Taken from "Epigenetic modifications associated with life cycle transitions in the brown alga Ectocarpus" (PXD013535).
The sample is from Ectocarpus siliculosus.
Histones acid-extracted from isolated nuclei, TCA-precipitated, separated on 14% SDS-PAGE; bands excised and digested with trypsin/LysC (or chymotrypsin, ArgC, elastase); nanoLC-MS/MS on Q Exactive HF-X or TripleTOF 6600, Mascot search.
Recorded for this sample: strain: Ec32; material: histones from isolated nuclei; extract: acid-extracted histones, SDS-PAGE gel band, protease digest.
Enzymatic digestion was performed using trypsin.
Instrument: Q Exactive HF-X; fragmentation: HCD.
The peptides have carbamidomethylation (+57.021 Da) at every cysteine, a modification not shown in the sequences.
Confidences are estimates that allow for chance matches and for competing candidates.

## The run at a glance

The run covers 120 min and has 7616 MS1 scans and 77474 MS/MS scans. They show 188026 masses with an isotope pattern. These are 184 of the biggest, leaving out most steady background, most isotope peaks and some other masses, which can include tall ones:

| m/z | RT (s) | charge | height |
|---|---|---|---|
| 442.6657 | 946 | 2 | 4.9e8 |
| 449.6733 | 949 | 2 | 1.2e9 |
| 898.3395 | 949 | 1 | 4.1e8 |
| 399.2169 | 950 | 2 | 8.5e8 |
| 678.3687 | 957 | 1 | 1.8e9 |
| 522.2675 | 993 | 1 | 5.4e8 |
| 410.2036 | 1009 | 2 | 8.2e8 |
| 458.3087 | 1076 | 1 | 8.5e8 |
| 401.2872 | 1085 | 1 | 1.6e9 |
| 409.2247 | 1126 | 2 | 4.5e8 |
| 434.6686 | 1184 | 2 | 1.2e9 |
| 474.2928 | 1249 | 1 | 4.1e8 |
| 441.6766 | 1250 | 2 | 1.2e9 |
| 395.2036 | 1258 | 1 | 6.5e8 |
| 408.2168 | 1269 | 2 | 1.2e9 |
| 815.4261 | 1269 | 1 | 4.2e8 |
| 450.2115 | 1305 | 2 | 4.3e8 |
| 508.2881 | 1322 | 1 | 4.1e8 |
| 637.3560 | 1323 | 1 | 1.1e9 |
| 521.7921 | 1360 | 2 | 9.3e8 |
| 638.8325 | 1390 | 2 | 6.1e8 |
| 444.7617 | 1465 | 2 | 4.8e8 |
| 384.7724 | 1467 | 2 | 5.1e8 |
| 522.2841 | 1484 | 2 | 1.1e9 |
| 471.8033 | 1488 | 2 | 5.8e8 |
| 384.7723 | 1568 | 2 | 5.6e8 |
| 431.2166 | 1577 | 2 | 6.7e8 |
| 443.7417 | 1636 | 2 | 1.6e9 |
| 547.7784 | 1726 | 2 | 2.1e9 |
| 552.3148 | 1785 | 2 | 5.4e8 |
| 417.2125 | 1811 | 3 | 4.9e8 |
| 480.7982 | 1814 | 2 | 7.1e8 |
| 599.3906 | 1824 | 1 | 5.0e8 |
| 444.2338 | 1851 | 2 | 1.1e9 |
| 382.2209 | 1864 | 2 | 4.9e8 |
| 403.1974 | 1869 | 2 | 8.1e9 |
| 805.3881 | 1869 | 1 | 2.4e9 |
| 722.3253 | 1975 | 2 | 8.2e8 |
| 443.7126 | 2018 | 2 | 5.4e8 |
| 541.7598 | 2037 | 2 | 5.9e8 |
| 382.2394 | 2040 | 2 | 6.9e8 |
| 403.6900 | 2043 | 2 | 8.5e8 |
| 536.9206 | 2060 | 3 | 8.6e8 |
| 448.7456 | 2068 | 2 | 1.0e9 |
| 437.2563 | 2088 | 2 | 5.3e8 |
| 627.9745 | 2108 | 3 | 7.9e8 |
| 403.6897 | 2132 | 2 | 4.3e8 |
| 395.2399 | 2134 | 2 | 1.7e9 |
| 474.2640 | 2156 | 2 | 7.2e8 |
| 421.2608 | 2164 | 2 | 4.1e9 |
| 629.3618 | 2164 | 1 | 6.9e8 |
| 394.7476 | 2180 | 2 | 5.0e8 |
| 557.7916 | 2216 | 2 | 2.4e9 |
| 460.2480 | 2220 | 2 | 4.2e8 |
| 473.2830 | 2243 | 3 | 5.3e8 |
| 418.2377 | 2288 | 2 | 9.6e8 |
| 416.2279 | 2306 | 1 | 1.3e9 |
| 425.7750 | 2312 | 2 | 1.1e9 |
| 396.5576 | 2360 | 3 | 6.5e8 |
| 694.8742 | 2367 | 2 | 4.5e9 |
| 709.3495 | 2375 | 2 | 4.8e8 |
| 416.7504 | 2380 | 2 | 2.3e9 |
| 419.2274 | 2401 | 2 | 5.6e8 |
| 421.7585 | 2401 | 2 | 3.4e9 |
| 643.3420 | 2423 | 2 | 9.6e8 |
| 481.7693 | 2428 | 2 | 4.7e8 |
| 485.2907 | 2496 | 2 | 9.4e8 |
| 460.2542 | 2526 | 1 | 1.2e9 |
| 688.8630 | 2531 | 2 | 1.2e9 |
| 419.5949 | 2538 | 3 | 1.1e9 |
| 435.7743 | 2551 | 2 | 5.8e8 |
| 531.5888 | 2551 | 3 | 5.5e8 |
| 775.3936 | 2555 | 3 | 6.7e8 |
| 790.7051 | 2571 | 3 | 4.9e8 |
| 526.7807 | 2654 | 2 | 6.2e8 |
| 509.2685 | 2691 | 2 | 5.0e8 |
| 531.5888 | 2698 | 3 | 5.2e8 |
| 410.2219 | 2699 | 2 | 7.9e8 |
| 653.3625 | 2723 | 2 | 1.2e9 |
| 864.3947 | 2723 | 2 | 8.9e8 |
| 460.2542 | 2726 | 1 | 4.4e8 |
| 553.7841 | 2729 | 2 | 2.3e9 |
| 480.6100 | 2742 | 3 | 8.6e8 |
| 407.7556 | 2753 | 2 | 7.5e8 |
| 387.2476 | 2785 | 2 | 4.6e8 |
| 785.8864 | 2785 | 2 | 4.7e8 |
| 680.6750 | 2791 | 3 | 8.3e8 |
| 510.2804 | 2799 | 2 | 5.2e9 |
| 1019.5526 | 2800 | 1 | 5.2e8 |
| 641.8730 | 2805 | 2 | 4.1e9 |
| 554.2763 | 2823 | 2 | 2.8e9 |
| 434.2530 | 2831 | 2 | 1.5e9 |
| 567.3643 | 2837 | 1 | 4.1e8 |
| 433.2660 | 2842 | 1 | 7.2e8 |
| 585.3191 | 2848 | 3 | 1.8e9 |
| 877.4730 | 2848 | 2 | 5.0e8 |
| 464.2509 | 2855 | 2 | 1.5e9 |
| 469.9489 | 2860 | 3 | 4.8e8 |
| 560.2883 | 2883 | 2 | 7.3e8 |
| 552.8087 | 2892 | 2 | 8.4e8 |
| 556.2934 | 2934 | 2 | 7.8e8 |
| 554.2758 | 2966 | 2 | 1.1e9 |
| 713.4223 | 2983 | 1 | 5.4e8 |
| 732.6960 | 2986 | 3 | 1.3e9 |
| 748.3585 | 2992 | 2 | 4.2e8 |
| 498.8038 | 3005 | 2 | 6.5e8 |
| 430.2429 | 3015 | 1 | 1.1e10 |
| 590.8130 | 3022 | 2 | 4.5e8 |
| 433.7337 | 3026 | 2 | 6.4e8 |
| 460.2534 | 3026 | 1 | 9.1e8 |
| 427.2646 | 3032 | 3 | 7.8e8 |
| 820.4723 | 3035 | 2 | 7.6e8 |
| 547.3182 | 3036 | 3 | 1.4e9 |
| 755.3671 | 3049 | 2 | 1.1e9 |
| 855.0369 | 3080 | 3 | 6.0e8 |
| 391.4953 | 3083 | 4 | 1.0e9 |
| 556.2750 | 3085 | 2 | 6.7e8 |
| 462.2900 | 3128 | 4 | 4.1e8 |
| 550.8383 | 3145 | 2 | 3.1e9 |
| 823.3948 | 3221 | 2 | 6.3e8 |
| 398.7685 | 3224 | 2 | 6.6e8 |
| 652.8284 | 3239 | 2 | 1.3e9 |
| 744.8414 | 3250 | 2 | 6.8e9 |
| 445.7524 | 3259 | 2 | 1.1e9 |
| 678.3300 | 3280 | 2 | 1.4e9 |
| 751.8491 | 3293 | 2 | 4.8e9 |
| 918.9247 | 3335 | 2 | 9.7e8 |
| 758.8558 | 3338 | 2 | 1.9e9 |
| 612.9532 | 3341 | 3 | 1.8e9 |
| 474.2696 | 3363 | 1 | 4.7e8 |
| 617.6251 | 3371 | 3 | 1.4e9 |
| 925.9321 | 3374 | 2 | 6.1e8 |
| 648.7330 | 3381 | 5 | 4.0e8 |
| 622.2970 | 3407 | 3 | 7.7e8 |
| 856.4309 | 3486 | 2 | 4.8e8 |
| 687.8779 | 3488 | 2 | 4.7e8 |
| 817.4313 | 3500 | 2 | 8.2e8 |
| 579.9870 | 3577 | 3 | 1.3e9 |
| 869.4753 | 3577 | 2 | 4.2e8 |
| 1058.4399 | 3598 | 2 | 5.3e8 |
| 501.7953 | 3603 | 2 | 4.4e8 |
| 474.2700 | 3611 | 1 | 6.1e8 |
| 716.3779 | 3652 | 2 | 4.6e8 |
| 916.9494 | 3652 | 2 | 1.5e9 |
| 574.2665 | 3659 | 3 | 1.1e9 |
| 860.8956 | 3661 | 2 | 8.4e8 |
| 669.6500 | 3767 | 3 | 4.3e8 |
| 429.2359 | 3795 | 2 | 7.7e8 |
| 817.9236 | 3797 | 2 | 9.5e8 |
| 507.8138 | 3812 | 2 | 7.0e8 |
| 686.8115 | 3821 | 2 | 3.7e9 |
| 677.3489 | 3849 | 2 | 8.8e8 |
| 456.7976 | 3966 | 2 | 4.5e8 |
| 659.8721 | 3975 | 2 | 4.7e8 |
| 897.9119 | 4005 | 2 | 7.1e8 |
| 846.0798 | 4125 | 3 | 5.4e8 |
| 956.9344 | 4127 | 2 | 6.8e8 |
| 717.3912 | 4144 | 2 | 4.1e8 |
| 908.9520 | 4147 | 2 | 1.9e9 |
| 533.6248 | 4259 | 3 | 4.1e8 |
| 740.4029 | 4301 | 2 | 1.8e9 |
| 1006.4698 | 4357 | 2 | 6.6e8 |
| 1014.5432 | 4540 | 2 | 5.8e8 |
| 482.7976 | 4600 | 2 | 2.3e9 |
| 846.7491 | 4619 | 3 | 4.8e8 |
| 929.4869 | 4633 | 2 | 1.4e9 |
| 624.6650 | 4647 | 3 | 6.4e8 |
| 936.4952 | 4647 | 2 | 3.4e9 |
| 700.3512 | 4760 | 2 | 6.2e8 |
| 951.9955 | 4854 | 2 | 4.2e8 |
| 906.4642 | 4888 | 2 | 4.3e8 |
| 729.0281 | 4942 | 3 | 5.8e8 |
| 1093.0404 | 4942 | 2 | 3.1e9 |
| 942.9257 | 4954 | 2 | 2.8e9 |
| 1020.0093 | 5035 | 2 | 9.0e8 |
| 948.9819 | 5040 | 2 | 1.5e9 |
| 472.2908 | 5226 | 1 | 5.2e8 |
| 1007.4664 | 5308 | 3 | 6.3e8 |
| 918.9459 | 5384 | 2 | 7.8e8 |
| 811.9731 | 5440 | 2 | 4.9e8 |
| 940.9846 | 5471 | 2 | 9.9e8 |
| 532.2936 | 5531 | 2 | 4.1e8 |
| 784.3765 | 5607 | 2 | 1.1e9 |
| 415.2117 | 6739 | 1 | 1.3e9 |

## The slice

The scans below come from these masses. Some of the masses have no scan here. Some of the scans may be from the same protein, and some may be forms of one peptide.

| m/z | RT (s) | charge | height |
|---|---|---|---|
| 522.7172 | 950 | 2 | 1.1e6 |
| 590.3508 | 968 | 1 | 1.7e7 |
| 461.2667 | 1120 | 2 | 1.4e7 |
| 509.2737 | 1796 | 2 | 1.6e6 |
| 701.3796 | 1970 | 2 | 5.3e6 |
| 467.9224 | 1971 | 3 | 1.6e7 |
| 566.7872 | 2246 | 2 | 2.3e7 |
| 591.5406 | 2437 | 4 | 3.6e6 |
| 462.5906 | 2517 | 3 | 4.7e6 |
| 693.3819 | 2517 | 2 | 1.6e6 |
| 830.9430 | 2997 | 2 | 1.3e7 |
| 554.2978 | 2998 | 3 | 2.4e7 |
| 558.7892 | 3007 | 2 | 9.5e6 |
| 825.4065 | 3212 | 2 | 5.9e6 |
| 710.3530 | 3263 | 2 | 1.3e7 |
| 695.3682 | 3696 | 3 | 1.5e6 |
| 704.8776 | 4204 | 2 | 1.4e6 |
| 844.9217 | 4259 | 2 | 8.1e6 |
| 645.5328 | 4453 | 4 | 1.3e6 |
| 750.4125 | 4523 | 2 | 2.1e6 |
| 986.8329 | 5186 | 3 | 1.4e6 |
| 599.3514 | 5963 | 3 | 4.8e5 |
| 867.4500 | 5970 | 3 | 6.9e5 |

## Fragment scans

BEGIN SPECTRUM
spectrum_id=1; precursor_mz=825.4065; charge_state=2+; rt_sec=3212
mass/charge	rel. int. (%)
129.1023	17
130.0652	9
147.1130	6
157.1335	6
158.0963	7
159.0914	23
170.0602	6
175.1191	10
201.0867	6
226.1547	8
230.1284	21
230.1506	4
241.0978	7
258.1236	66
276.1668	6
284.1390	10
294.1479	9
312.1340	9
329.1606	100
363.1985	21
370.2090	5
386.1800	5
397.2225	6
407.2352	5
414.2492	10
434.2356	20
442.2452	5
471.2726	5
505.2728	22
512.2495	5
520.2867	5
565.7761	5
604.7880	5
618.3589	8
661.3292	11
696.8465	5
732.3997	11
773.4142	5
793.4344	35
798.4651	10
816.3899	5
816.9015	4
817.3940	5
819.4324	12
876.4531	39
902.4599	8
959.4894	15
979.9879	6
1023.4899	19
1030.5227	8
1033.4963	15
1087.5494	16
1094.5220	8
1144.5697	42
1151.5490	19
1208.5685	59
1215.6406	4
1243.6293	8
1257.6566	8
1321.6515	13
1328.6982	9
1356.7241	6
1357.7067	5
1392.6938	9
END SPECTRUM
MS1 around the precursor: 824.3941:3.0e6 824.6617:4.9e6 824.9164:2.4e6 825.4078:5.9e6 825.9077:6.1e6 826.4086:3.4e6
Peptide: WAALGGAM[Oxidation]GSNLAASTR - firm, 99%
Interpreted peaks: 175.1191: y1; 276.1668: y2; 363.1985: y3; 434.2356: y4; 505.2728: y5; 618.3589: y6; 732.3997: y7; 819.4324: y8; 876.4531: y9; 1023.4899: y10; 512.2495: y10(2+); 1094.5220: y11; 1151.5490: y12; 1208.5685: y13; 604.7880: y13(2+); 1321.6515: y14; 661.3292: y14(2+); 1392.6938: y15; 696.8465: y15(2+); 258.1236: b2; 329.1606: b3; 442.2452: b4; 959.4894: y10-CH4SO; 1030.5227: y11-CH4SO; 1087.5494: y12-CH4SO; 1144.5697: y13-CH4SO; 1257.6566: y14-CH4SO; 1328.6982: y15-CH4SO; 230.1284: a2; 414.2492: a4; 370.2090: int(NLAA); 159.0914: immonium W

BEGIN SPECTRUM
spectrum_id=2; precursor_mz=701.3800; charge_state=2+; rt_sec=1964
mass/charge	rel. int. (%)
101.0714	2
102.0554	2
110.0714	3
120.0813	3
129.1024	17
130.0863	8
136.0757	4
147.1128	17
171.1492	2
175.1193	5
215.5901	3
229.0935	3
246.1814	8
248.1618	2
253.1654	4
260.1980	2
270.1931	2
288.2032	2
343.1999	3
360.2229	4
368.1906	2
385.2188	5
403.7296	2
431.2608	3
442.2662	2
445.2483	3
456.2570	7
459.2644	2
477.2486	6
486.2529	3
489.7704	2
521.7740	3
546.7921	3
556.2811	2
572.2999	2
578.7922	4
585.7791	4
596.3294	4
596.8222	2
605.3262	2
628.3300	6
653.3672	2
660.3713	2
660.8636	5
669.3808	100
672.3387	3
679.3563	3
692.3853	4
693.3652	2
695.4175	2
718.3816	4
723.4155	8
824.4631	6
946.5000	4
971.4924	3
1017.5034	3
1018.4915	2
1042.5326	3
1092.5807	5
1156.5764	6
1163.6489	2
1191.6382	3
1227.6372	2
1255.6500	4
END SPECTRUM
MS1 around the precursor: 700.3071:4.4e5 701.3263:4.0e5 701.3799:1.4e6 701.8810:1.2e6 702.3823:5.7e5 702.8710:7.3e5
Peptide: LRDAPGLTM[Oxidation]ANVK - firm, 99%
Interpreted peaks: 147.1128: y1; 246.1814: y2; 360.2229: y3; 431.2608: y4; 946.5000: y9; 270.1931: b2; 385.2188: b3; 456.2570: b4; 723.4155: b7; 824.4631: b8; 971.4924: b9; 486.2529: b9(2+); 1042.5326: b10; 521.7740: b10(2+); 1156.5764: b11; 578.7922: b11(2+); 1255.6500: b12; 628.3300: b12(2+); 129.1024: y1-H2O; 130.0863: y1-NH3; 343.1999: y3-NH3; 253.1654: b2-NH3; 368.1906: b3-NH3; 403.7296: b8-H2O(2+); 477.2486: b9-H2O(2+); 1092.5807: b11-CH4SO; 695.4175: a7; 669.3808: p-CH4SO(2+)

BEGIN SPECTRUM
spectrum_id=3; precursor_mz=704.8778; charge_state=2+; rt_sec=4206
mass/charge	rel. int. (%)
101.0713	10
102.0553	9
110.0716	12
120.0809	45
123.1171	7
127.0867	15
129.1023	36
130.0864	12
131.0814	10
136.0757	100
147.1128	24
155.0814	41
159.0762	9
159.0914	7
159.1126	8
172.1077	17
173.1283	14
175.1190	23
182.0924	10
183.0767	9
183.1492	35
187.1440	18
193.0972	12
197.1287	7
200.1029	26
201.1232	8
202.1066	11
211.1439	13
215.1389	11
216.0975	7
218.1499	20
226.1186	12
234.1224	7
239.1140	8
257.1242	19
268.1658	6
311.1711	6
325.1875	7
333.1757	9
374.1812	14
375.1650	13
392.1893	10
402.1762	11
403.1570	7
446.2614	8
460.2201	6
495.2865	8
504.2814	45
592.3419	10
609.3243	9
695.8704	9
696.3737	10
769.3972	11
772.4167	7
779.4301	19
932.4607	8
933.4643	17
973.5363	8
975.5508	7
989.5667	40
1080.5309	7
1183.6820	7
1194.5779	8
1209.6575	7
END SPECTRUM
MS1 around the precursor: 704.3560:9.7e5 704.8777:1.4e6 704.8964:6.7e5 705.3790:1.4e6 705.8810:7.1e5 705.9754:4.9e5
Peptide: QAGYPIGLYLDAK - firm, 99%
Interpreted peaks: 147.1128: y1; 218.1499: y2; 333.1757: y3; 446.2614: y4; 609.3243: y5; 779.4301: y7; 989.5667: y9; 495.2865: y9(2+); 1209.6575: y11; 200.1029: b2; 257.1242: b3; 129.1023: y1-H2O; 130.0864: y1-NH3; 201.1232: y2-NH3; 182.0924: b2-H2O; 183.0767: b2-NH3; 239.1140: b3-H2O; 402.1762: b4-H2O; 403.1570: b4-NH3; 101.0713: a1; 172.1077: a2; 695.8704: p-H2O(2+); 183.1492: int(PI-CO); 211.1439: int(PI); 268.1658: int(PIG); 136.0757: immonium Y; 696.3737: p-H2O(2+) 13C

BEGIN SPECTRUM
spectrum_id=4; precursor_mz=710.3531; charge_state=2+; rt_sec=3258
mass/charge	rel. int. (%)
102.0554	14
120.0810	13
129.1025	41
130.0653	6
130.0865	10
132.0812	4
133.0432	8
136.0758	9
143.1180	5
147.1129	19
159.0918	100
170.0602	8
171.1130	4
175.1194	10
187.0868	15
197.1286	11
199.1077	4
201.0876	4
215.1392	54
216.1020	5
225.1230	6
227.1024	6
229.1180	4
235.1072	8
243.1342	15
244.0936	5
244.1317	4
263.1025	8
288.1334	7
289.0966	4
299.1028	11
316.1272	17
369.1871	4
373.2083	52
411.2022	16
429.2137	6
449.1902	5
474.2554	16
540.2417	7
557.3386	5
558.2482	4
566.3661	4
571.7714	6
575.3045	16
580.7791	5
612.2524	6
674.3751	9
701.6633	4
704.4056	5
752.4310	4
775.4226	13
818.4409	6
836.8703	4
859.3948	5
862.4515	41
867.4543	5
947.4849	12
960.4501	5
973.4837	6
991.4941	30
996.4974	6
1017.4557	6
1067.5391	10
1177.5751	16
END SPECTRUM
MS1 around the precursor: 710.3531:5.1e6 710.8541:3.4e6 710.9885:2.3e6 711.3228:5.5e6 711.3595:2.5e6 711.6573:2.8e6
Peptide: ELWESTVTTPEK - firm, 99%
Interpreted peaks: 147.1129: y1; 373.2083: y3; 474.2554: y4; 575.3045: y5; 674.3751: y6; 775.4226: y7; 862.4515: y8; 991.4941: y9; 1177.5751: y10; 243.1342: b2; 429.2137: b3; 129.1025: y1-H2O; 130.0865: y1-NH3; 973.4837: y9-H2O; 580.7791: y10-NH3(2+); 225.1230: b2-H2O; 411.2022: b3-H2O; 540.2417: b4-H2O; 102.0554: a1; 215.1392: a2; 171.1130: int(TP-CO); 199.1077: int(TP); 227.1024: int(PE); 288.1334: int(WE-CO); 316.1272: int(WE); 159.0918: immonium W

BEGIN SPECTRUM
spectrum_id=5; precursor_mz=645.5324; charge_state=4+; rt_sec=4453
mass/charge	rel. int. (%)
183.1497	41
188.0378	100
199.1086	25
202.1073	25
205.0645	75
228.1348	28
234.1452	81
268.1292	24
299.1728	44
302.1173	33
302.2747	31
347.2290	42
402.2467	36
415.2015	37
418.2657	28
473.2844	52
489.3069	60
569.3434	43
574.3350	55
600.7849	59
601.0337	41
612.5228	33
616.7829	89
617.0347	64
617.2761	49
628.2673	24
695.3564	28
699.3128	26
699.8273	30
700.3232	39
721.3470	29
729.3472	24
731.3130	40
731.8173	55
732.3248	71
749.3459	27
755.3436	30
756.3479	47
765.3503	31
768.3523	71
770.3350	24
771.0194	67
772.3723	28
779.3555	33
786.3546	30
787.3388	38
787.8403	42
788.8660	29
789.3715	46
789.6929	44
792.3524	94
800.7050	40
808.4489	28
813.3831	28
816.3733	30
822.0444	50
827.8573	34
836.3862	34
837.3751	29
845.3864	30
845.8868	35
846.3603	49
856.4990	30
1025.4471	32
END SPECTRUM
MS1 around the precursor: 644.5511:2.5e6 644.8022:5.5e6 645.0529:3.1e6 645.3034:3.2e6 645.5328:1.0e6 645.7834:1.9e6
Peptide: unknown

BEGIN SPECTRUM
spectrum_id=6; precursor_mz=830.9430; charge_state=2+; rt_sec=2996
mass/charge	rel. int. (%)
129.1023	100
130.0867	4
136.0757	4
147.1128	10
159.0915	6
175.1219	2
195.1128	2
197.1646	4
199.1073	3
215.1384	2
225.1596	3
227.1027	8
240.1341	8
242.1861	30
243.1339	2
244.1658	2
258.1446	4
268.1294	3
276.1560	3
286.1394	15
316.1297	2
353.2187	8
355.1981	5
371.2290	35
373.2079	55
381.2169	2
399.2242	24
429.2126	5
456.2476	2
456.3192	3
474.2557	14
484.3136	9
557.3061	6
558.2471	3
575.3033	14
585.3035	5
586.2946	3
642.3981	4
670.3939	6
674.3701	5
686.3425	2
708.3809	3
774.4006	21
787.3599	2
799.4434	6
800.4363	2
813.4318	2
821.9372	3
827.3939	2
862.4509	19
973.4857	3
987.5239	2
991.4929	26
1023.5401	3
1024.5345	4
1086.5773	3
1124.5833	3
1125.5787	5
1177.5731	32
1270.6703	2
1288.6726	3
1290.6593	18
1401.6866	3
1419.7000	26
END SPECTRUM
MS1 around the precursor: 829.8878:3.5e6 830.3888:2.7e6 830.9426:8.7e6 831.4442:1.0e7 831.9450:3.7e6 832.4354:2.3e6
Against scan 4, this peptide measures about 241.18 Da heavier. Shared peaks include that scan's y1, y3, y4, y5, y6, y8, y9 and y10. Shifted by that mass: scan 4's b2 to 484.3136 (b4 here), b3 to 670.3939 (b5 here).
Peptide: IKELWESTVTTPEK - firm, 99%
Interpreted peaks: 147.1128: y1; 276.1560: y2; 373.2079: y3; 474.2557: y4; 575.3033: y5; 674.3701: y6; 862.4509: y8; 991.4929: y9; 1177.5731: y10; 1290.6593: y11; 1419.7000: y12; 774.4006: y13(2+); 242.1861: b2; 371.2290: b3; 484.3136: b4; 670.3939: b5; 1086.5773: b9; 1288.6726: b11; 129.1023: y1-H2O; 130.0867: y1-NH3; 258.1446: y2-H2O; 355.1981: y3-H2O; 456.2476: y4-H2O; 973.4857: y9-H2O; 1401.6866: y12-H2O; 225.1596: b2-NH3; 353.2187: b3-H2O; 1270.6703: b11-H2O; 456.3192: a4; 642.3981: a5; 821.9372: p-H2O(2+); 199.1073: int(TP); 215.1384: int(EL-CO); 227.1027: int(PE); 243.1339: int(EL); 316.1297: int(WE); 399.2242: int(VTTP); 429.2126: int(ELW); 557.3061: int(KELW); 159.0915: immonium W

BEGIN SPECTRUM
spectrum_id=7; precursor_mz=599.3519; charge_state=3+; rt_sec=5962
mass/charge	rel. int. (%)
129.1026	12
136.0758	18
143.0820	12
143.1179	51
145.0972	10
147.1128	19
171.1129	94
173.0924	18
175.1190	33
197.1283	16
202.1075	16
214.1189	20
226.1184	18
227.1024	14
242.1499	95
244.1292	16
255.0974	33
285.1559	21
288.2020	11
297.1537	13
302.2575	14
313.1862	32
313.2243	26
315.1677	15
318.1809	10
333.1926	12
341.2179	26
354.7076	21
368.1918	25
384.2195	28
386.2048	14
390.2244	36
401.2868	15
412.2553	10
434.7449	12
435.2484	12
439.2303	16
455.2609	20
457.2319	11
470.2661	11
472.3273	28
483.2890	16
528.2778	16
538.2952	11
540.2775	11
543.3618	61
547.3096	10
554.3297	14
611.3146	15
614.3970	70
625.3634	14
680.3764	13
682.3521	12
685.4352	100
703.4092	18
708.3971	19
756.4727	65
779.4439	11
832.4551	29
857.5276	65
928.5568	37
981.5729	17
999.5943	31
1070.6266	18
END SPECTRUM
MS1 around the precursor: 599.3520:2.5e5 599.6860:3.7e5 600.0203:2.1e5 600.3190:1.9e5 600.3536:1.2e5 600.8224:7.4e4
Peptide: VAAVAAAATAAATAAAAAILR - firm, 99%
Interpreted peaks: 175.1190: y1; 288.2020: y2; 401.2868: y3; 472.3273: y4; 543.3618: y5; 614.3970: y6; 685.4352: y7; 756.4727: y8; 857.5276: y9; 928.5568: y10; 999.5943: y11; 1070.6266: y12; 171.1129: b2; 242.1499: b3; 341.2179: b4; 412.2553: b5; 483.2890: b6; 554.3297: b7; 625.3634: b8; 708.3971: b9-H2O; 779.4439: b10-H2O; 143.1179: a2; 313.2243: a4; 143.0820: int(AA); 145.0972: int(AT-CO); 173.0924: int(AT); 214.1189: int(AAA); 226.1184: int(AAT-H2O); 244.1292: int(AAT); 285.1559: int(AAAA); 313.1862: int(AAVA); 315.1677: int(AAAT)

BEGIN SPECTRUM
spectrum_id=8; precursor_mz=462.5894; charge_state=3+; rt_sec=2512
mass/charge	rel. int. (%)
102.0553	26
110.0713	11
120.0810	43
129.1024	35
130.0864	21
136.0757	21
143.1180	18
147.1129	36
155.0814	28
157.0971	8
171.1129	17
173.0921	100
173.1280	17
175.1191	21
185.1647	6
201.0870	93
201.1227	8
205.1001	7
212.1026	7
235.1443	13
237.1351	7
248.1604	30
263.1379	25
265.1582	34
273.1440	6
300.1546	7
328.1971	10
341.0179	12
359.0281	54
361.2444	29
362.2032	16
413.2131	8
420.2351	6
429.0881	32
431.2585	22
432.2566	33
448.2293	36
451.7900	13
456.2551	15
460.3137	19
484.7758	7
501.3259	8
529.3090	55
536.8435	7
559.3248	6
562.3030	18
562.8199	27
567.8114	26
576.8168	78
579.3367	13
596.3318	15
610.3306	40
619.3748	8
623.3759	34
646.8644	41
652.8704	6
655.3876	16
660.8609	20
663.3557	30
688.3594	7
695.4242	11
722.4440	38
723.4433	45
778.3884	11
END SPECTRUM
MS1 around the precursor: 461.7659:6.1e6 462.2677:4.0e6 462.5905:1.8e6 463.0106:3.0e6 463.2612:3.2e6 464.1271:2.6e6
Against scan 2, this peptide measures about 16.00 Da lighter. Shared peaks include that scan's b4, y1 and y4.
Peptide: LRDAPGLTMANVK - good, 90%
Interpreted peaks: 147.1129: y1; 431.2585: y4; 562.3030: y5; 663.3557: y6; 456.2551: b4; 610.3306: b6; 129.1024: y1-H2O; 130.0864: y1-NH3; 273.1440: y5-NH3(2+)

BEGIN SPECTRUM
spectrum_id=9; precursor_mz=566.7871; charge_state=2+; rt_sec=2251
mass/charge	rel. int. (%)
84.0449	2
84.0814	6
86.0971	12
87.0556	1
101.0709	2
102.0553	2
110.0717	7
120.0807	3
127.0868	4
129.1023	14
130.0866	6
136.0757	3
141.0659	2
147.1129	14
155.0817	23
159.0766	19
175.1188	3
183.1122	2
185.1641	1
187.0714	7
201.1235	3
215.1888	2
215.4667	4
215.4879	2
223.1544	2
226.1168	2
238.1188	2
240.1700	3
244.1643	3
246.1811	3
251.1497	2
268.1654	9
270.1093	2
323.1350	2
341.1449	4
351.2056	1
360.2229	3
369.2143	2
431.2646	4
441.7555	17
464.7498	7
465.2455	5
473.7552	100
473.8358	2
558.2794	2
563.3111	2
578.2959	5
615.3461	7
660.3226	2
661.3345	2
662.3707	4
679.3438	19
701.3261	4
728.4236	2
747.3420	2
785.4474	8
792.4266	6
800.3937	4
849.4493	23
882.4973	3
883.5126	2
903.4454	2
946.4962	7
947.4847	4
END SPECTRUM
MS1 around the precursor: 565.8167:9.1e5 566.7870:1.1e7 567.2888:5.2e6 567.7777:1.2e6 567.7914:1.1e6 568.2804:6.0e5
Compared with scan 2, the neutral mass is about 269.19 Da lighter. The peaks in common include scan 2's y1, y2, y3, y4 and y9. Shifted by that mass: that scan's b4 to 187.0714 (b2 here).
Peptide: DAPGLTM[Oxidation]ANVK - firm, 99%
Interpreted peaks: 147.1129: y1; 246.1811: y2; 360.2229: y3; 431.2646: y4; 578.2959: y5; 679.3438: y6; 792.4266: y7; 849.4493: y8; 946.4962: y9; 473.7552: y9(2+); 187.0714: b2; 341.1449: b4; 129.1023: y1-H2O; 130.0866: y1-NH3; 615.3461: y6-CH4SO; 661.3345: y6-H2O; 785.4474: y8-CH4SO; 441.7555: y9-CH4SO(2+); 464.7498: y9-H2O(2+); 465.2455: y9-NH3(2+); 323.1350: b4-H2O; 159.0766: a2; 127.0868: int(PG-CO); 155.0817: int(PG); 226.1168: int(APG); 268.1654: int(PGL); 369.2143: int(PGLT); 84.0814: immonium K-NH3; 86.0971: immonium L/I; 87.0556: immonium N

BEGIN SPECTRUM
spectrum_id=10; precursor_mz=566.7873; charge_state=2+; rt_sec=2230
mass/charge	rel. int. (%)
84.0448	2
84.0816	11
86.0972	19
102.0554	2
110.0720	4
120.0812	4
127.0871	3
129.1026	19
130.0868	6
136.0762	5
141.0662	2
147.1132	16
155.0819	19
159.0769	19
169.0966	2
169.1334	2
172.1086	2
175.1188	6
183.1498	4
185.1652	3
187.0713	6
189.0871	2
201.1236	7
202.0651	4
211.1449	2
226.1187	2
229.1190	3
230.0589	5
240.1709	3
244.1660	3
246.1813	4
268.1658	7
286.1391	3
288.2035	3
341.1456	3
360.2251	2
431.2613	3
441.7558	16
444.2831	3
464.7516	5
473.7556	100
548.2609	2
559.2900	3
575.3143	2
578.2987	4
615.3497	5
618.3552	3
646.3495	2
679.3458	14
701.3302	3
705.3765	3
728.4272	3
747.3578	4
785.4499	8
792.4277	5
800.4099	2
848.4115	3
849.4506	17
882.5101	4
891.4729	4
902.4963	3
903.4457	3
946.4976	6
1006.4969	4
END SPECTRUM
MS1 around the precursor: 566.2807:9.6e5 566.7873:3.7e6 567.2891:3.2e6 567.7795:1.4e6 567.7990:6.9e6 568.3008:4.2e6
The same precursor as scan 9 and at about the same time. The peaks in common include scan 9's y3, y4, y5, y6, y7, y8, y9 and y9(2+).
Peptide: DAPGLTM[Oxidation]ANVK - firm, 99%
Interpreted peaks: 147.1132: y1; 246.1813: y2; 360.2251: y3; 431.2613: y4; 578.2987: y5; 679.3458: y6; 792.4277: y7; 849.4506: y8; 946.4976: y9; 473.7556: y9(2+); 187.0713: b2; 341.1456: b4; 129.1026: y1-H2O; 130.0868: y1-NH3; 615.3497: y6-CH4SO; 728.4272: y7-CH4SO; 785.4499: y8-CH4SO; 882.5101: y9-CH4SO; 441.7558: y9-CH4SO(2+); 464.7516: y9-H2O(2+); 159.0769: a2; 127.0871: int(PG-CO); 155.0819: int(PG); 169.0966: int(AP); 226.1187: int(APG); 268.1658: int(PGL); 84.0816: immonium K-NH3; 86.0972: immonium L/I

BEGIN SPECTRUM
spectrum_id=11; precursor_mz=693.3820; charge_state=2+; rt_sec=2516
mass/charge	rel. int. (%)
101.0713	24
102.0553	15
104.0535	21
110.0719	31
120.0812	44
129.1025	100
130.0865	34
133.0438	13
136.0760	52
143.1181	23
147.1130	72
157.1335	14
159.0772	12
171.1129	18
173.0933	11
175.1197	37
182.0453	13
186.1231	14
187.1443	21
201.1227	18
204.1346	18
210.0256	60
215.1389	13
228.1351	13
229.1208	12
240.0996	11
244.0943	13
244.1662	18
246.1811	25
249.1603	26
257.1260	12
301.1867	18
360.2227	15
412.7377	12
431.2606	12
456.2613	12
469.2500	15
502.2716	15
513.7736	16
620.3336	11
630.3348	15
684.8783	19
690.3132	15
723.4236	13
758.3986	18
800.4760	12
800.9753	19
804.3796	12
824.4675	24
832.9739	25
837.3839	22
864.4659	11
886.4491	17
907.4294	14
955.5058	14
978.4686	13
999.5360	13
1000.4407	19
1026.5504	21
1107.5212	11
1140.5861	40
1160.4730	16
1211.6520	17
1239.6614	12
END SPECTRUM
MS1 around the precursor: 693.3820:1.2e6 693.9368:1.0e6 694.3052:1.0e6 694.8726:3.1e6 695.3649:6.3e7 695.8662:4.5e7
The same neutral mass as scan 8, in a different charge state and at about the same time. Shared peaks include that scan's b4, y1 and y4.
Peptide: LRDAPGLTMANVK - firm, 98%
Interpreted peaks: 147.1130: y1; 246.1811: y2; 360.2227: y3; 431.2606: y4; 456.2613: b4; 723.4236: b7; 824.4675: b8; 412.7377: b8(2+); 955.5058: b9; 1026.5504: b10; 513.7736: b10(2+); 1140.5861: b11; 1239.6614: b12; 620.3336: b12(2+); 129.1025: y1-H2O; 130.0865: y1-NH3; 469.2500: b9-H2O(2+); 684.8783: p-NH3(2+); 104.0535: immonium M

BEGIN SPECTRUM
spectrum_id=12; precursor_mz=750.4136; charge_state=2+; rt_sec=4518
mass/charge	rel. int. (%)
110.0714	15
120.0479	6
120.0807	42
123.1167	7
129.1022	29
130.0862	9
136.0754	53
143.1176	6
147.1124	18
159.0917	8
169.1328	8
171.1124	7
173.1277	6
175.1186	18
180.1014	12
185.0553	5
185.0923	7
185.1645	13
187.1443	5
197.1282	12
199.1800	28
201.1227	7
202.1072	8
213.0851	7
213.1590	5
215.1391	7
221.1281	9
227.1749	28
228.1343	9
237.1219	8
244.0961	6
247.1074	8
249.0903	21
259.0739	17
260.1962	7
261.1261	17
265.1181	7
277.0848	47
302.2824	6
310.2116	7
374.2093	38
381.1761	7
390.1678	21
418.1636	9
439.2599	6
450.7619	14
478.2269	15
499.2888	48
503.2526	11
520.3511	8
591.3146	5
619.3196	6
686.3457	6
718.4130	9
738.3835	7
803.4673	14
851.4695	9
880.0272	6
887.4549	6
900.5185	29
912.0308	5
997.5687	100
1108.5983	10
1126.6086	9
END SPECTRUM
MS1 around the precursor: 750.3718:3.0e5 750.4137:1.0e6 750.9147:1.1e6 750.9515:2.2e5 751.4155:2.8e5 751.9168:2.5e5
Peptide: ILM[Oxidation]EPPPADLFIK - firm, 99%
Interpreted peaks: 147.1124: y1; 260.1962: y2; 520.3511: y4; 803.4673: y7; 900.5185: y8; 450.7619: y8(2+); 997.5687: y9; 499.2888: y9(2+); 1126.6086: y10; 227.1749: b2; 374.2093: b3; 503.2526: b4; 129.1022: y1-H2O; 130.0862: y1-NH3; 1108.5983: y10-H2O; 310.2116: b3-CH4SO; 199.1800: a2; 718.4130: p-CH4SO(2+); 249.0903: int(M[Oxidation]E-CO); 259.0739: int(M[Oxidation]E-H2O); 261.1261: int(LM[Oxidation]); 277.0848: int(M[Oxidation]E); 381.1761: int(PPAD); 390.1678: int(LM[Oxidation]E); 478.2269: int(PPPAD); 591.3146: int(PPPADL); 120.0807: immonium F

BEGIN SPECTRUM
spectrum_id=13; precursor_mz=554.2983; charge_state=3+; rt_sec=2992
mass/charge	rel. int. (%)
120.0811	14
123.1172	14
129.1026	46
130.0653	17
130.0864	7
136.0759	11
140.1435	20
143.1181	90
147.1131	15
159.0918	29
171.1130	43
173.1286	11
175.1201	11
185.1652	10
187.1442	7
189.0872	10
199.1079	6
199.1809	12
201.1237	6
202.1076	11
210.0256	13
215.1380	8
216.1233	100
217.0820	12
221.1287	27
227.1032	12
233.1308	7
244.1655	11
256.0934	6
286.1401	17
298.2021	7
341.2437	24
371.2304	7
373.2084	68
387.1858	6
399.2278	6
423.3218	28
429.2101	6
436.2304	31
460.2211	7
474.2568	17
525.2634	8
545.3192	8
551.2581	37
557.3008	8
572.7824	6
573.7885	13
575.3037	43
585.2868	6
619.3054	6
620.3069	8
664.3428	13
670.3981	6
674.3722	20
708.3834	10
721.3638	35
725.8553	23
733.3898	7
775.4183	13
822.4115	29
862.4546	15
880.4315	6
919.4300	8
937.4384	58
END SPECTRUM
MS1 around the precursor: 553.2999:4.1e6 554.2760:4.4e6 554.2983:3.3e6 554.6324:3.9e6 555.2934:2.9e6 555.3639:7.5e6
Same neutral mass as scan 6, in a different charge state and at about the same time. The peaks in common include scan 6's b3, b5, y1, y3, y4, y5, y6 and y8.
Peptide: IKELWESTVTTPEK - firm, 99%
Interpreted peaks: 147.1131: y1; 373.2084: y3; 474.2568: y4; 575.3037: y5; 674.3722: y6; 775.4183: y7; 862.4546: y8; 371.2304: b3; 670.3981: b5; 129.1026: y1-H2O; 130.0864: y1-NH3; 399.2278: int(VTTP); 159.0918: immonium W

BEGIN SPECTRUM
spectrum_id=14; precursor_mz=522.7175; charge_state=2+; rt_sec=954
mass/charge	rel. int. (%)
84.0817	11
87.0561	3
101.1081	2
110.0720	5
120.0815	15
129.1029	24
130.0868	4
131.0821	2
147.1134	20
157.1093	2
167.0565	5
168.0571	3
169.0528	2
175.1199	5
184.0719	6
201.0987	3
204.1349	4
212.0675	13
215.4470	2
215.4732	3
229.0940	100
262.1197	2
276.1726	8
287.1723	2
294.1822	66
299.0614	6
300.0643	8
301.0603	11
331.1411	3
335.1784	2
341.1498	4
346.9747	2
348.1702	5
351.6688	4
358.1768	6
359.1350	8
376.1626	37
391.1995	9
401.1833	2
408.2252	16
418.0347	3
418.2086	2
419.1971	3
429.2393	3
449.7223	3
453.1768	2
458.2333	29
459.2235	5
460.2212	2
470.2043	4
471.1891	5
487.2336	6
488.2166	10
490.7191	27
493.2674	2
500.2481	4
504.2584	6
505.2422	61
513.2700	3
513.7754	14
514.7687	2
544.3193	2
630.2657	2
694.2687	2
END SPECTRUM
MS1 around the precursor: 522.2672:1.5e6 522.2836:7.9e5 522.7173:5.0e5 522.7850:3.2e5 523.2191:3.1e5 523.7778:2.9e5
Peptide: RSMGM[Oxidation]DM[Oxidation]GK - speculative, 25%; else RSM[Oxidation]GMDM[Oxidation]GK - speculative, 10%; else RSM[Oxidation]GM[Oxidation]DMGK - speculative, 5%
The site of the modification is ambiguous.
Interpreted peaks (top candidate): 147.1134: y1; 204.1349: y2; 694.2687: b6; 129.1029: y1-H2O; 130.0868: y1-NH3; 287.1723: y3-CH4SO; 630.2657: b6-CH4SO; 490.7191: p-CH4SO(2+); 84.0817: immonium K-NH3; 101.1081: immonium K

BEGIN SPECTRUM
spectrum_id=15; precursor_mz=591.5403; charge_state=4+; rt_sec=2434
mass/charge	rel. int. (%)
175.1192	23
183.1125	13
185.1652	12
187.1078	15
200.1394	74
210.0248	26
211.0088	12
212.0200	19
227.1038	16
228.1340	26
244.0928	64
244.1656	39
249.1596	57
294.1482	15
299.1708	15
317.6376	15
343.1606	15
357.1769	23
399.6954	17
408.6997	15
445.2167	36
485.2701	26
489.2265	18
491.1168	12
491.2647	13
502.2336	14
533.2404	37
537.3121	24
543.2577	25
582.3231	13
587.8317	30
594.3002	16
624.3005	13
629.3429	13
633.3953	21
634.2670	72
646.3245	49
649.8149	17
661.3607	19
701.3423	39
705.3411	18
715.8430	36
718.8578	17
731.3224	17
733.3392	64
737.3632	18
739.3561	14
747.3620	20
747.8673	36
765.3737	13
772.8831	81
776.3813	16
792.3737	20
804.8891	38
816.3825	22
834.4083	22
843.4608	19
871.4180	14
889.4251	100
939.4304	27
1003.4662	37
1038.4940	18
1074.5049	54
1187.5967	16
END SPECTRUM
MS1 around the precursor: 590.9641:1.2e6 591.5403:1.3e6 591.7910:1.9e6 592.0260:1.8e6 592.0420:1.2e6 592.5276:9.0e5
Peptide: none found

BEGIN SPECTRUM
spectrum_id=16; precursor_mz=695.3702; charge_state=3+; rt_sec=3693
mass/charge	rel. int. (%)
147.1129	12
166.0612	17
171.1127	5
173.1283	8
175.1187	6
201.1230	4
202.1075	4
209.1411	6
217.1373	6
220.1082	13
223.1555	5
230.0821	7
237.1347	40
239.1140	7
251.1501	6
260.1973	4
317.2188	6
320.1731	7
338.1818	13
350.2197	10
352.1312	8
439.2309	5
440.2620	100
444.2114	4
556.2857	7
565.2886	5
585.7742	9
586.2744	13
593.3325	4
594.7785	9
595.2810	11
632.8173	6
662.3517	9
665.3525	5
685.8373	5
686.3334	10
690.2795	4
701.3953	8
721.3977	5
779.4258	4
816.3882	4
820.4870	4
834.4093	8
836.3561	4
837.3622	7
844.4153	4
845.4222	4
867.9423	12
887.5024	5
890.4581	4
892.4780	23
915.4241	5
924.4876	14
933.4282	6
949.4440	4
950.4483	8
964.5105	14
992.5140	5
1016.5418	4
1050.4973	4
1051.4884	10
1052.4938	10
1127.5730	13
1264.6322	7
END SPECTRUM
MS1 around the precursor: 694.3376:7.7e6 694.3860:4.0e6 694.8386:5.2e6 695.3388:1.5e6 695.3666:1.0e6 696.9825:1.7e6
Peptide: VHIANTALHYGQSVFEGLK - firm, 99%
Interpreted peaks: 147.1129: y1; 260.1973: y2; 317.2188: y3; 593.3325: y5; 779.4258: y7; 964.5105: y9; 1127.5730: y10; 1264.6322: y11; 632.8173: y11(2+); 867.9423: y16(2+); 924.4876: y17(2+); 237.1347: b2; 350.2197: b3; 890.4581: y8-NH3; 209.1411: a2

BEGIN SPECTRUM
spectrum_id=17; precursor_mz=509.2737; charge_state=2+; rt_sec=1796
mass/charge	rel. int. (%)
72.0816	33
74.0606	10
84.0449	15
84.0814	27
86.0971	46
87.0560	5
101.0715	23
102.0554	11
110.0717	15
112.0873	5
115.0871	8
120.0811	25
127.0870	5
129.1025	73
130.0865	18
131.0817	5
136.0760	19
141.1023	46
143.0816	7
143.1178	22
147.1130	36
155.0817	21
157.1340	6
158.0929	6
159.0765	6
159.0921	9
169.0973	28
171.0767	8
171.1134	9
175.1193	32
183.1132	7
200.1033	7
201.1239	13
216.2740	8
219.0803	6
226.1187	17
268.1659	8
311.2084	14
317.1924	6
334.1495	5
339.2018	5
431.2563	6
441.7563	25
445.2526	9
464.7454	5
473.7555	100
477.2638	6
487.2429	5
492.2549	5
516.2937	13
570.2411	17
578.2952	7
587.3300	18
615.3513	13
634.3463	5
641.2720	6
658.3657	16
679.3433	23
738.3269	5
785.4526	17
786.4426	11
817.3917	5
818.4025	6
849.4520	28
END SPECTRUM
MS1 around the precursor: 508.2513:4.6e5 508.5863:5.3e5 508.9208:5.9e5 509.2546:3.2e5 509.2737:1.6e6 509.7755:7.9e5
Compared with scan 9, this peptide measures about 115.03 Da lighter. Shared peaks include that scan's y1, y4, y5, y6, y8 and y9(2+). Shifted by that mass: that scan's b4 to 226.1187 (b3 here).
Peptide: APGLTM[Oxidation]ANVK - firm, 99%
Interpreted peaks: 147.1130: y1; 431.2563: y4; 578.2952: y5; 679.3433: y6; 849.4520: y8; 473.7555: y9(2+); 169.0973: b2; 226.1187: b3; 339.2018: b4; 129.1025: y1-H2O; 130.0865: y1-NH3; 785.4526: y8-CH4SO; 441.7563: y9-CH4SO(2+); 464.7454: y9-H2O(2+); 141.1023: a2; 311.2084: a4; 268.1659: int(PGL); 72.0816: immonium V; 74.0606: immonium T; 84.0814: immonium K-NH3; 86.0971: immonium L/I; 87.0560: immonium N

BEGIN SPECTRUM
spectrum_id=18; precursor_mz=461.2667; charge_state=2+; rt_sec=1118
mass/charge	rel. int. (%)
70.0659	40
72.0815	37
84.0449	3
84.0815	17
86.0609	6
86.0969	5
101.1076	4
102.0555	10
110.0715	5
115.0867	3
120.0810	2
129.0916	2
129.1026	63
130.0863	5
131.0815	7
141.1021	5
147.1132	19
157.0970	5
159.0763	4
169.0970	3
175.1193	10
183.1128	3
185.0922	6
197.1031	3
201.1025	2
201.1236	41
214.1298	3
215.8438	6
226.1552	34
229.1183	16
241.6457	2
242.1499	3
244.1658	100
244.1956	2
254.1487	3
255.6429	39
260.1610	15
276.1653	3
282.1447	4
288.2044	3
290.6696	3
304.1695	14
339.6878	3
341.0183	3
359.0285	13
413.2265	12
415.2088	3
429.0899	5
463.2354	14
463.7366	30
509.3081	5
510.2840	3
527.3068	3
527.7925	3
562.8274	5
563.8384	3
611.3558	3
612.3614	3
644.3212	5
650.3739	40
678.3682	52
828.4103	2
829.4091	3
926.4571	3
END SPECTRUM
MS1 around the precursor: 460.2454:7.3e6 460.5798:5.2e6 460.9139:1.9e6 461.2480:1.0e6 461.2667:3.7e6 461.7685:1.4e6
Peptide: GRGAAPPAPK - firm, 99%
Interpreted peaks: 147.1132: y1; 244.1658: y2; 509.3081: y5; 214.1298: b2; 413.2265: b5; 510.2840: b6; 255.6429: b6(2+); 304.1695: b7(2+); 678.3682: b8; 339.6878: b8(2+); 129.1026: y1-H2O; 130.0863: y1-NH3; 226.1552: y2-H2O; 197.1031: b2-NH3; 650.3739: a8; 70.0659: immonium P; 84.0815: immonium K-NH3; 101.1076: immonium K

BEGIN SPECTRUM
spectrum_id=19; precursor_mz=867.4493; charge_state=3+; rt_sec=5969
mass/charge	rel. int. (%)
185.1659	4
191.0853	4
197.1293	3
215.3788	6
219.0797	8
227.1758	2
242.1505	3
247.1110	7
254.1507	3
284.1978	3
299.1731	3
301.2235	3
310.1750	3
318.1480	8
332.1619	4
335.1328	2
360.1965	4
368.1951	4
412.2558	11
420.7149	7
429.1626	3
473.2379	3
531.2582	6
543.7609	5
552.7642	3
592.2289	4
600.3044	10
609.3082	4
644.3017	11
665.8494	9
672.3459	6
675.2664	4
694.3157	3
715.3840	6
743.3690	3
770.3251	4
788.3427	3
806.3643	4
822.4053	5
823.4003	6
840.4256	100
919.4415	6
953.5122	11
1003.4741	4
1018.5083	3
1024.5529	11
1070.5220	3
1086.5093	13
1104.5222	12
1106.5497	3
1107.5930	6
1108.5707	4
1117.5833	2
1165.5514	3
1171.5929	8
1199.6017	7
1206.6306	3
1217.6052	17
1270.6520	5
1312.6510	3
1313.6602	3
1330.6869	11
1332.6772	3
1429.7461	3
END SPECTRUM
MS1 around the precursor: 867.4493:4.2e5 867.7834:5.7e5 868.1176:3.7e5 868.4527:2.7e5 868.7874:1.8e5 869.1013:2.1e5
Peptide: IGLQPSDEYTLLVM[Oxidation]AIPVGNYYK - firm, 99%
Interpreted peaks: 310.1750: y2; 473.2379: y3; 644.3017: y5; 743.3690: y6; 420.7149: y7(2+); 953.5122: y8; 1024.5529: y9; 1171.5929: y10; 1270.6520: y11; 284.1978: b3; 412.2558: b4; 840.4256: b8; 1003.4741: b9; 1104.5222: b10; 1217.6052: b11; 1330.6869: b12; 1429.7461: b13; 823.4003: y7-NH3; 1206.6306: y21-H2O(2+); 822.4053: b8-H2O; 1086.5093: b10-H2O; 1199.6017: b11-H2O; 1313.6602: b12-NH3; 191.0853: int(M[Oxidation]A-CO); 197.1293: int(PV); 219.0797: int(M[Oxidation]A); 227.1758: int(LL); 242.1505: int(LQ); 247.1110: int(VM[Oxidation]); 254.1507: int(PVG); 299.1731: int(GLQ); 318.1480: int(VM[Oxidation]A); 332.1619: int(M[Oxidation]AI); 335.1328: int(GNY); 360.1965: int(LVM[Oxidation]); 368.1951: int(PVGN); 429.1626: int(PSDE); 531.2582: int(PVGNY); 592.2289: int(PSDEY); 694.3157: int(PVGNYY)

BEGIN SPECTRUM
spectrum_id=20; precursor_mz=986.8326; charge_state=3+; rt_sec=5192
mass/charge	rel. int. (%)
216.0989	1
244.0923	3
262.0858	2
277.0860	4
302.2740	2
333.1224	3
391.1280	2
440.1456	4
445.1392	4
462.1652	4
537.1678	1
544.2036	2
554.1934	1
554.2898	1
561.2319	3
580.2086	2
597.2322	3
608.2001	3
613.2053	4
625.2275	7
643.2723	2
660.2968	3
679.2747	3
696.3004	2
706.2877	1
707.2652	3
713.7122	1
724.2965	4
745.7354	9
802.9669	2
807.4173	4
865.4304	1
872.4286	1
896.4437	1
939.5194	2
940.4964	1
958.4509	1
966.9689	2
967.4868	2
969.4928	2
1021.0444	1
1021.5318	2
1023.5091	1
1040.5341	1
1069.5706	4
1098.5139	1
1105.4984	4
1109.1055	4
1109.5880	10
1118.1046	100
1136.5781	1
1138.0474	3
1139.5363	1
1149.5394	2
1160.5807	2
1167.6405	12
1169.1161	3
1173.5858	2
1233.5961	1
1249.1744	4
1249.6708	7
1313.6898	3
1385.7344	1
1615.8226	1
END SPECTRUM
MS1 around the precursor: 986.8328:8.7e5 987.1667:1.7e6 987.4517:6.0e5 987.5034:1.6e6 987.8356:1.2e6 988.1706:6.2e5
Peptide: ANM[Oxidation]EYVPPYGSEGALYLRPLLFGTGAR - good, 90%
Interpreted peaks: 802.9669: y15(2+); 939.5194: y18(2+); 1021.0444: y19(2+); 1069.5706: y20(2+); 1118.1046: y21(2+); 1167.6405: y22(2+); 1249.1744: y23(2+); 1313.6898: y24(2+); 333.1224: b3; 462.1652: b4; 625.2275: b5; 724.2965: b6; 1109.1055: y21-H2O(2+); 1109.5880: y21-NH3(2+); 445.1392: b4-NH3; 561.2319: b5-CH4SO; 608.2001: b5-NH3; 660.2968: b6-CH4SO; 706.2877: b6-H2O; 707.2652: b6-NH3; 597.2322: a5; 696.3004: a6; 216.0989: int(GTG); 262.0858: int(NM[Oxidation]); 277.0860: int(M[Oxidation]E); 391.1280: int(NM[Oxidation]E); 440.1456: int(M[Oxidation]EY); 554.1934: int(NM[Oxidation]EY); 1249.6708: y23(2+) 13C

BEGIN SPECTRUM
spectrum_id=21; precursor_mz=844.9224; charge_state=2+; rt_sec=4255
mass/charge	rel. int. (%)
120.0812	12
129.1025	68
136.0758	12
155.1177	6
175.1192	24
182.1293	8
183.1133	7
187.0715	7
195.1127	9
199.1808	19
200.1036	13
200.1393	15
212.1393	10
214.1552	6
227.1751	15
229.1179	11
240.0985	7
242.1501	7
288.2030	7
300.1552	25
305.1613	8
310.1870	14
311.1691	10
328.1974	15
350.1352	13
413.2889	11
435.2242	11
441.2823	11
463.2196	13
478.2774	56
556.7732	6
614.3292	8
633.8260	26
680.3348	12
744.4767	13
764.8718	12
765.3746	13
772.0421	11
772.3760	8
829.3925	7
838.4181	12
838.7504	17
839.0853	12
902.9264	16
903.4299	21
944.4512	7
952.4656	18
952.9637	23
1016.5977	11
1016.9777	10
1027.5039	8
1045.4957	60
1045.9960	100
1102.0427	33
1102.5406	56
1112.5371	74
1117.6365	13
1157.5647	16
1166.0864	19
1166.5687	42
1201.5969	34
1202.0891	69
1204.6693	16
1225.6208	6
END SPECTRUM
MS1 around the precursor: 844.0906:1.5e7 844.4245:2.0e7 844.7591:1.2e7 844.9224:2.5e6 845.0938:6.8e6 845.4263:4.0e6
Peptide: none found

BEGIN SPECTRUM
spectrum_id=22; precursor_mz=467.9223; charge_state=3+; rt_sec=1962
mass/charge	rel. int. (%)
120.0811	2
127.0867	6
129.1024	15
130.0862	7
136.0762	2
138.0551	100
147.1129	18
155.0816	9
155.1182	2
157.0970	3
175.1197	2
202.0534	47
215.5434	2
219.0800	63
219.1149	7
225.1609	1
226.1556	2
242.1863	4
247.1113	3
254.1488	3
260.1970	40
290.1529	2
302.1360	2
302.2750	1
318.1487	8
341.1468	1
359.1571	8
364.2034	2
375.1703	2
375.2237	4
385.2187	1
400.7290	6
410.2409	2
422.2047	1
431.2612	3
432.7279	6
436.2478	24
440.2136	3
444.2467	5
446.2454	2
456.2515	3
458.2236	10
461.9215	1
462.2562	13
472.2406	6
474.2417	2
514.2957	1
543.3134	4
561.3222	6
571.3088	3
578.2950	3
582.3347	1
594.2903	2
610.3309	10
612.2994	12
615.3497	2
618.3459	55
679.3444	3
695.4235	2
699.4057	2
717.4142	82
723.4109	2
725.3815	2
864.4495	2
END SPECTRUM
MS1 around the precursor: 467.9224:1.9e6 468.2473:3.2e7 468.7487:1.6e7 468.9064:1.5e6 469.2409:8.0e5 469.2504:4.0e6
The same neutral mass as scan 2, in a different charge state and at about the same time. Shared peaks include scan 2's b3, b4, b7, y1 and y4.
Peptide: LRDAPGLTM[Oxidation]ANVK - good, 90%
Interpreted peaks: 147.1129: y1; 431.2612: y4; 578.2950: y5; 679.3444: y6; 385.2187: b3; 456.2515: b4; 610.3309: b6; 723.4109: b7; 129.1024: y1-H2O; 130.0862: y1-NH3; 514.2957: y5-CH4SO; 615.3497: y6-CH4SO; 127.0867: b2-NH3(2+); 582.3347: a6; 695.4235: a7; 461.9215: p-H2O(3+)
Probably co-isolated: AM[Oxidation]VGVSDIK (2+, m/z 468.25): 219.0800: b2; 260.1970: y2; 318.1487: b3; 375.1703: b4; 375.2237: y3; 462.2562: y4; 561.3222: y5; 618.3459: y6; 717.4142: y7; 864.4495: y8

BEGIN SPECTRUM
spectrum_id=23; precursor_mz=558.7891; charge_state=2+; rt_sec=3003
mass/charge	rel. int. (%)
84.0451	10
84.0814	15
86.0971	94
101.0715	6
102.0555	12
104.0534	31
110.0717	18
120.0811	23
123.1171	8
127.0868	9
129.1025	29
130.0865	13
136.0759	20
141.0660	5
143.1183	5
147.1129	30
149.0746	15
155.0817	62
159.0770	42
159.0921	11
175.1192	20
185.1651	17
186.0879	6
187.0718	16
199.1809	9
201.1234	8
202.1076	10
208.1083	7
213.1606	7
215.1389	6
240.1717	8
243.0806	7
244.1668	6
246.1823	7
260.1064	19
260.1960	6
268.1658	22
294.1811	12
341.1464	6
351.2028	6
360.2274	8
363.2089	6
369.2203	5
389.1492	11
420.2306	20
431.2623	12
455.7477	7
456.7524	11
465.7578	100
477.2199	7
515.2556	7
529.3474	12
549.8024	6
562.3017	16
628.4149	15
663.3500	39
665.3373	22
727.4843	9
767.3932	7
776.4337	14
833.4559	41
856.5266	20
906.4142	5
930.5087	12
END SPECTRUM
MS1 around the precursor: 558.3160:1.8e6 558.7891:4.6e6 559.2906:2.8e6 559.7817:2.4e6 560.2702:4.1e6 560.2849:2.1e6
Compared with scan 9, the neutral mass is about 16.00 Da lighter. Recurring here: scan 9's b2, b4, y1, y2, y3 and y4. Moved by the same mass: scan 9's y5 to 562.3017, y6 to 663.3500, y7 to 776.4337, y8 to 833.4559, y9 to 930.5087.
Peptide: DAPGLTMANVK - firm, 99%
Interpreted peaks: 147.1129: y1; 246.1823: y2; 360.2274: y3; 431.2623: y4; 562.3017: y5; 663.3500: y6; 776.4337: y7; 833.4559: y8; 930.5087: y9; 465.7578: y9(2+); 187.0718: b2; 341.1464: b4; 129.1025: y1-H2O; 130.0865: y1-NH3; 456.7524: y9-H2O(2+); 159.0770: a2; 127.0868: int(PG-CO); 155.0817: int(PG); 186.0879: int(AN); 215.1389: int(LT); 268.1658: int(PGL); 84.0814: immonium K-NH3; 86.0971: immonium L/I; 104.0534: immonium M

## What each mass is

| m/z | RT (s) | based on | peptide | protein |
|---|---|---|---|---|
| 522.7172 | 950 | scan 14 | RSMGM[Oxidation]DM[Oxidation]GK (only a guess) | GPT, if the peptide is right |
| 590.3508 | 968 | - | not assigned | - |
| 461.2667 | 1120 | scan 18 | GRGAAPPAPK | GPT |
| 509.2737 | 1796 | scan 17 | APGLTM[Oxidation]ANVK | GPT |
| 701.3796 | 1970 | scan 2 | LRDAPGLTM[Oxidation]ANVK | GPT |
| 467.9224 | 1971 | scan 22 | LRDAPGLTM[Oxidation]ANVK | GPT |
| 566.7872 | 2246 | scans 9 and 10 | DAPGLTM[Oxidation]ANVK | GPT |
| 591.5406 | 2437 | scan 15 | not assigned | - |
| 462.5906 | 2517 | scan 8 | LRDAPGLTMANVK | GPT |
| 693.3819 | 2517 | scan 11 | LRDAPGLTMANVK | GPT |
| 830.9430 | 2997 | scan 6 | IKELWESTVTTPEK | GPT |
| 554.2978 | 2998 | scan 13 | IKELWESTVTTPEK | GPT |
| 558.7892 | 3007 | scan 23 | DAPGLTMANVK | GPT |
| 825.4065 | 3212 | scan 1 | WAALGGAM[Oxidation]GSNLAASTR | GPT |
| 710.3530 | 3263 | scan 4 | ELWESTVTTPEK | GPT |
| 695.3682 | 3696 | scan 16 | VHIANTALHYGQSVFEGLK | BCAT1 |
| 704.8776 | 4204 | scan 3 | QAGYPIGLYLDAK | BCAT1 |
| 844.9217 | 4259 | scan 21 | not assigned | - |
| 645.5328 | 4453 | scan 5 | not assigned | - |
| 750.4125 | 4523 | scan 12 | ILM[Oxidation]EPPPADLFIK | BCAT1 |
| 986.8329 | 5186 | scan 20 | ANM[Oxidation]EYVPPYGSEGALYLRPLLFGTGAR | BCAT1 |
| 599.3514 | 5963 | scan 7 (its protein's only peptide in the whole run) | VAAVAAAATAAATAAAAAILR | Uncharacterized protein (D8LBN3) (rests on one peptide) |
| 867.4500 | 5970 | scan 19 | IGLQPSDEYTLLVM[Oxidation]AIPVGNYYK | BCAT1 |

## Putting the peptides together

- Scans 1, 2, 4, 6, 8, 9, 10, 11, 13, 17, 18, 22 and 23: 7 peptides of Glucose-6-phosphate/phosphate translocator (GPT, D7FK20). These scans cover residues 71-80, 138-150, 228-244 and 289-302 of its 397 residues. Scan 14 may belong here too.
- Scans 3, 12, 16, 19 and 20: 5 peptides of Branched chain amino acid aminotransferase (BCAT1, D8LT73). These scans cover residues 56-74, 102-114, 122-171 and 214-226 of its 352 residues.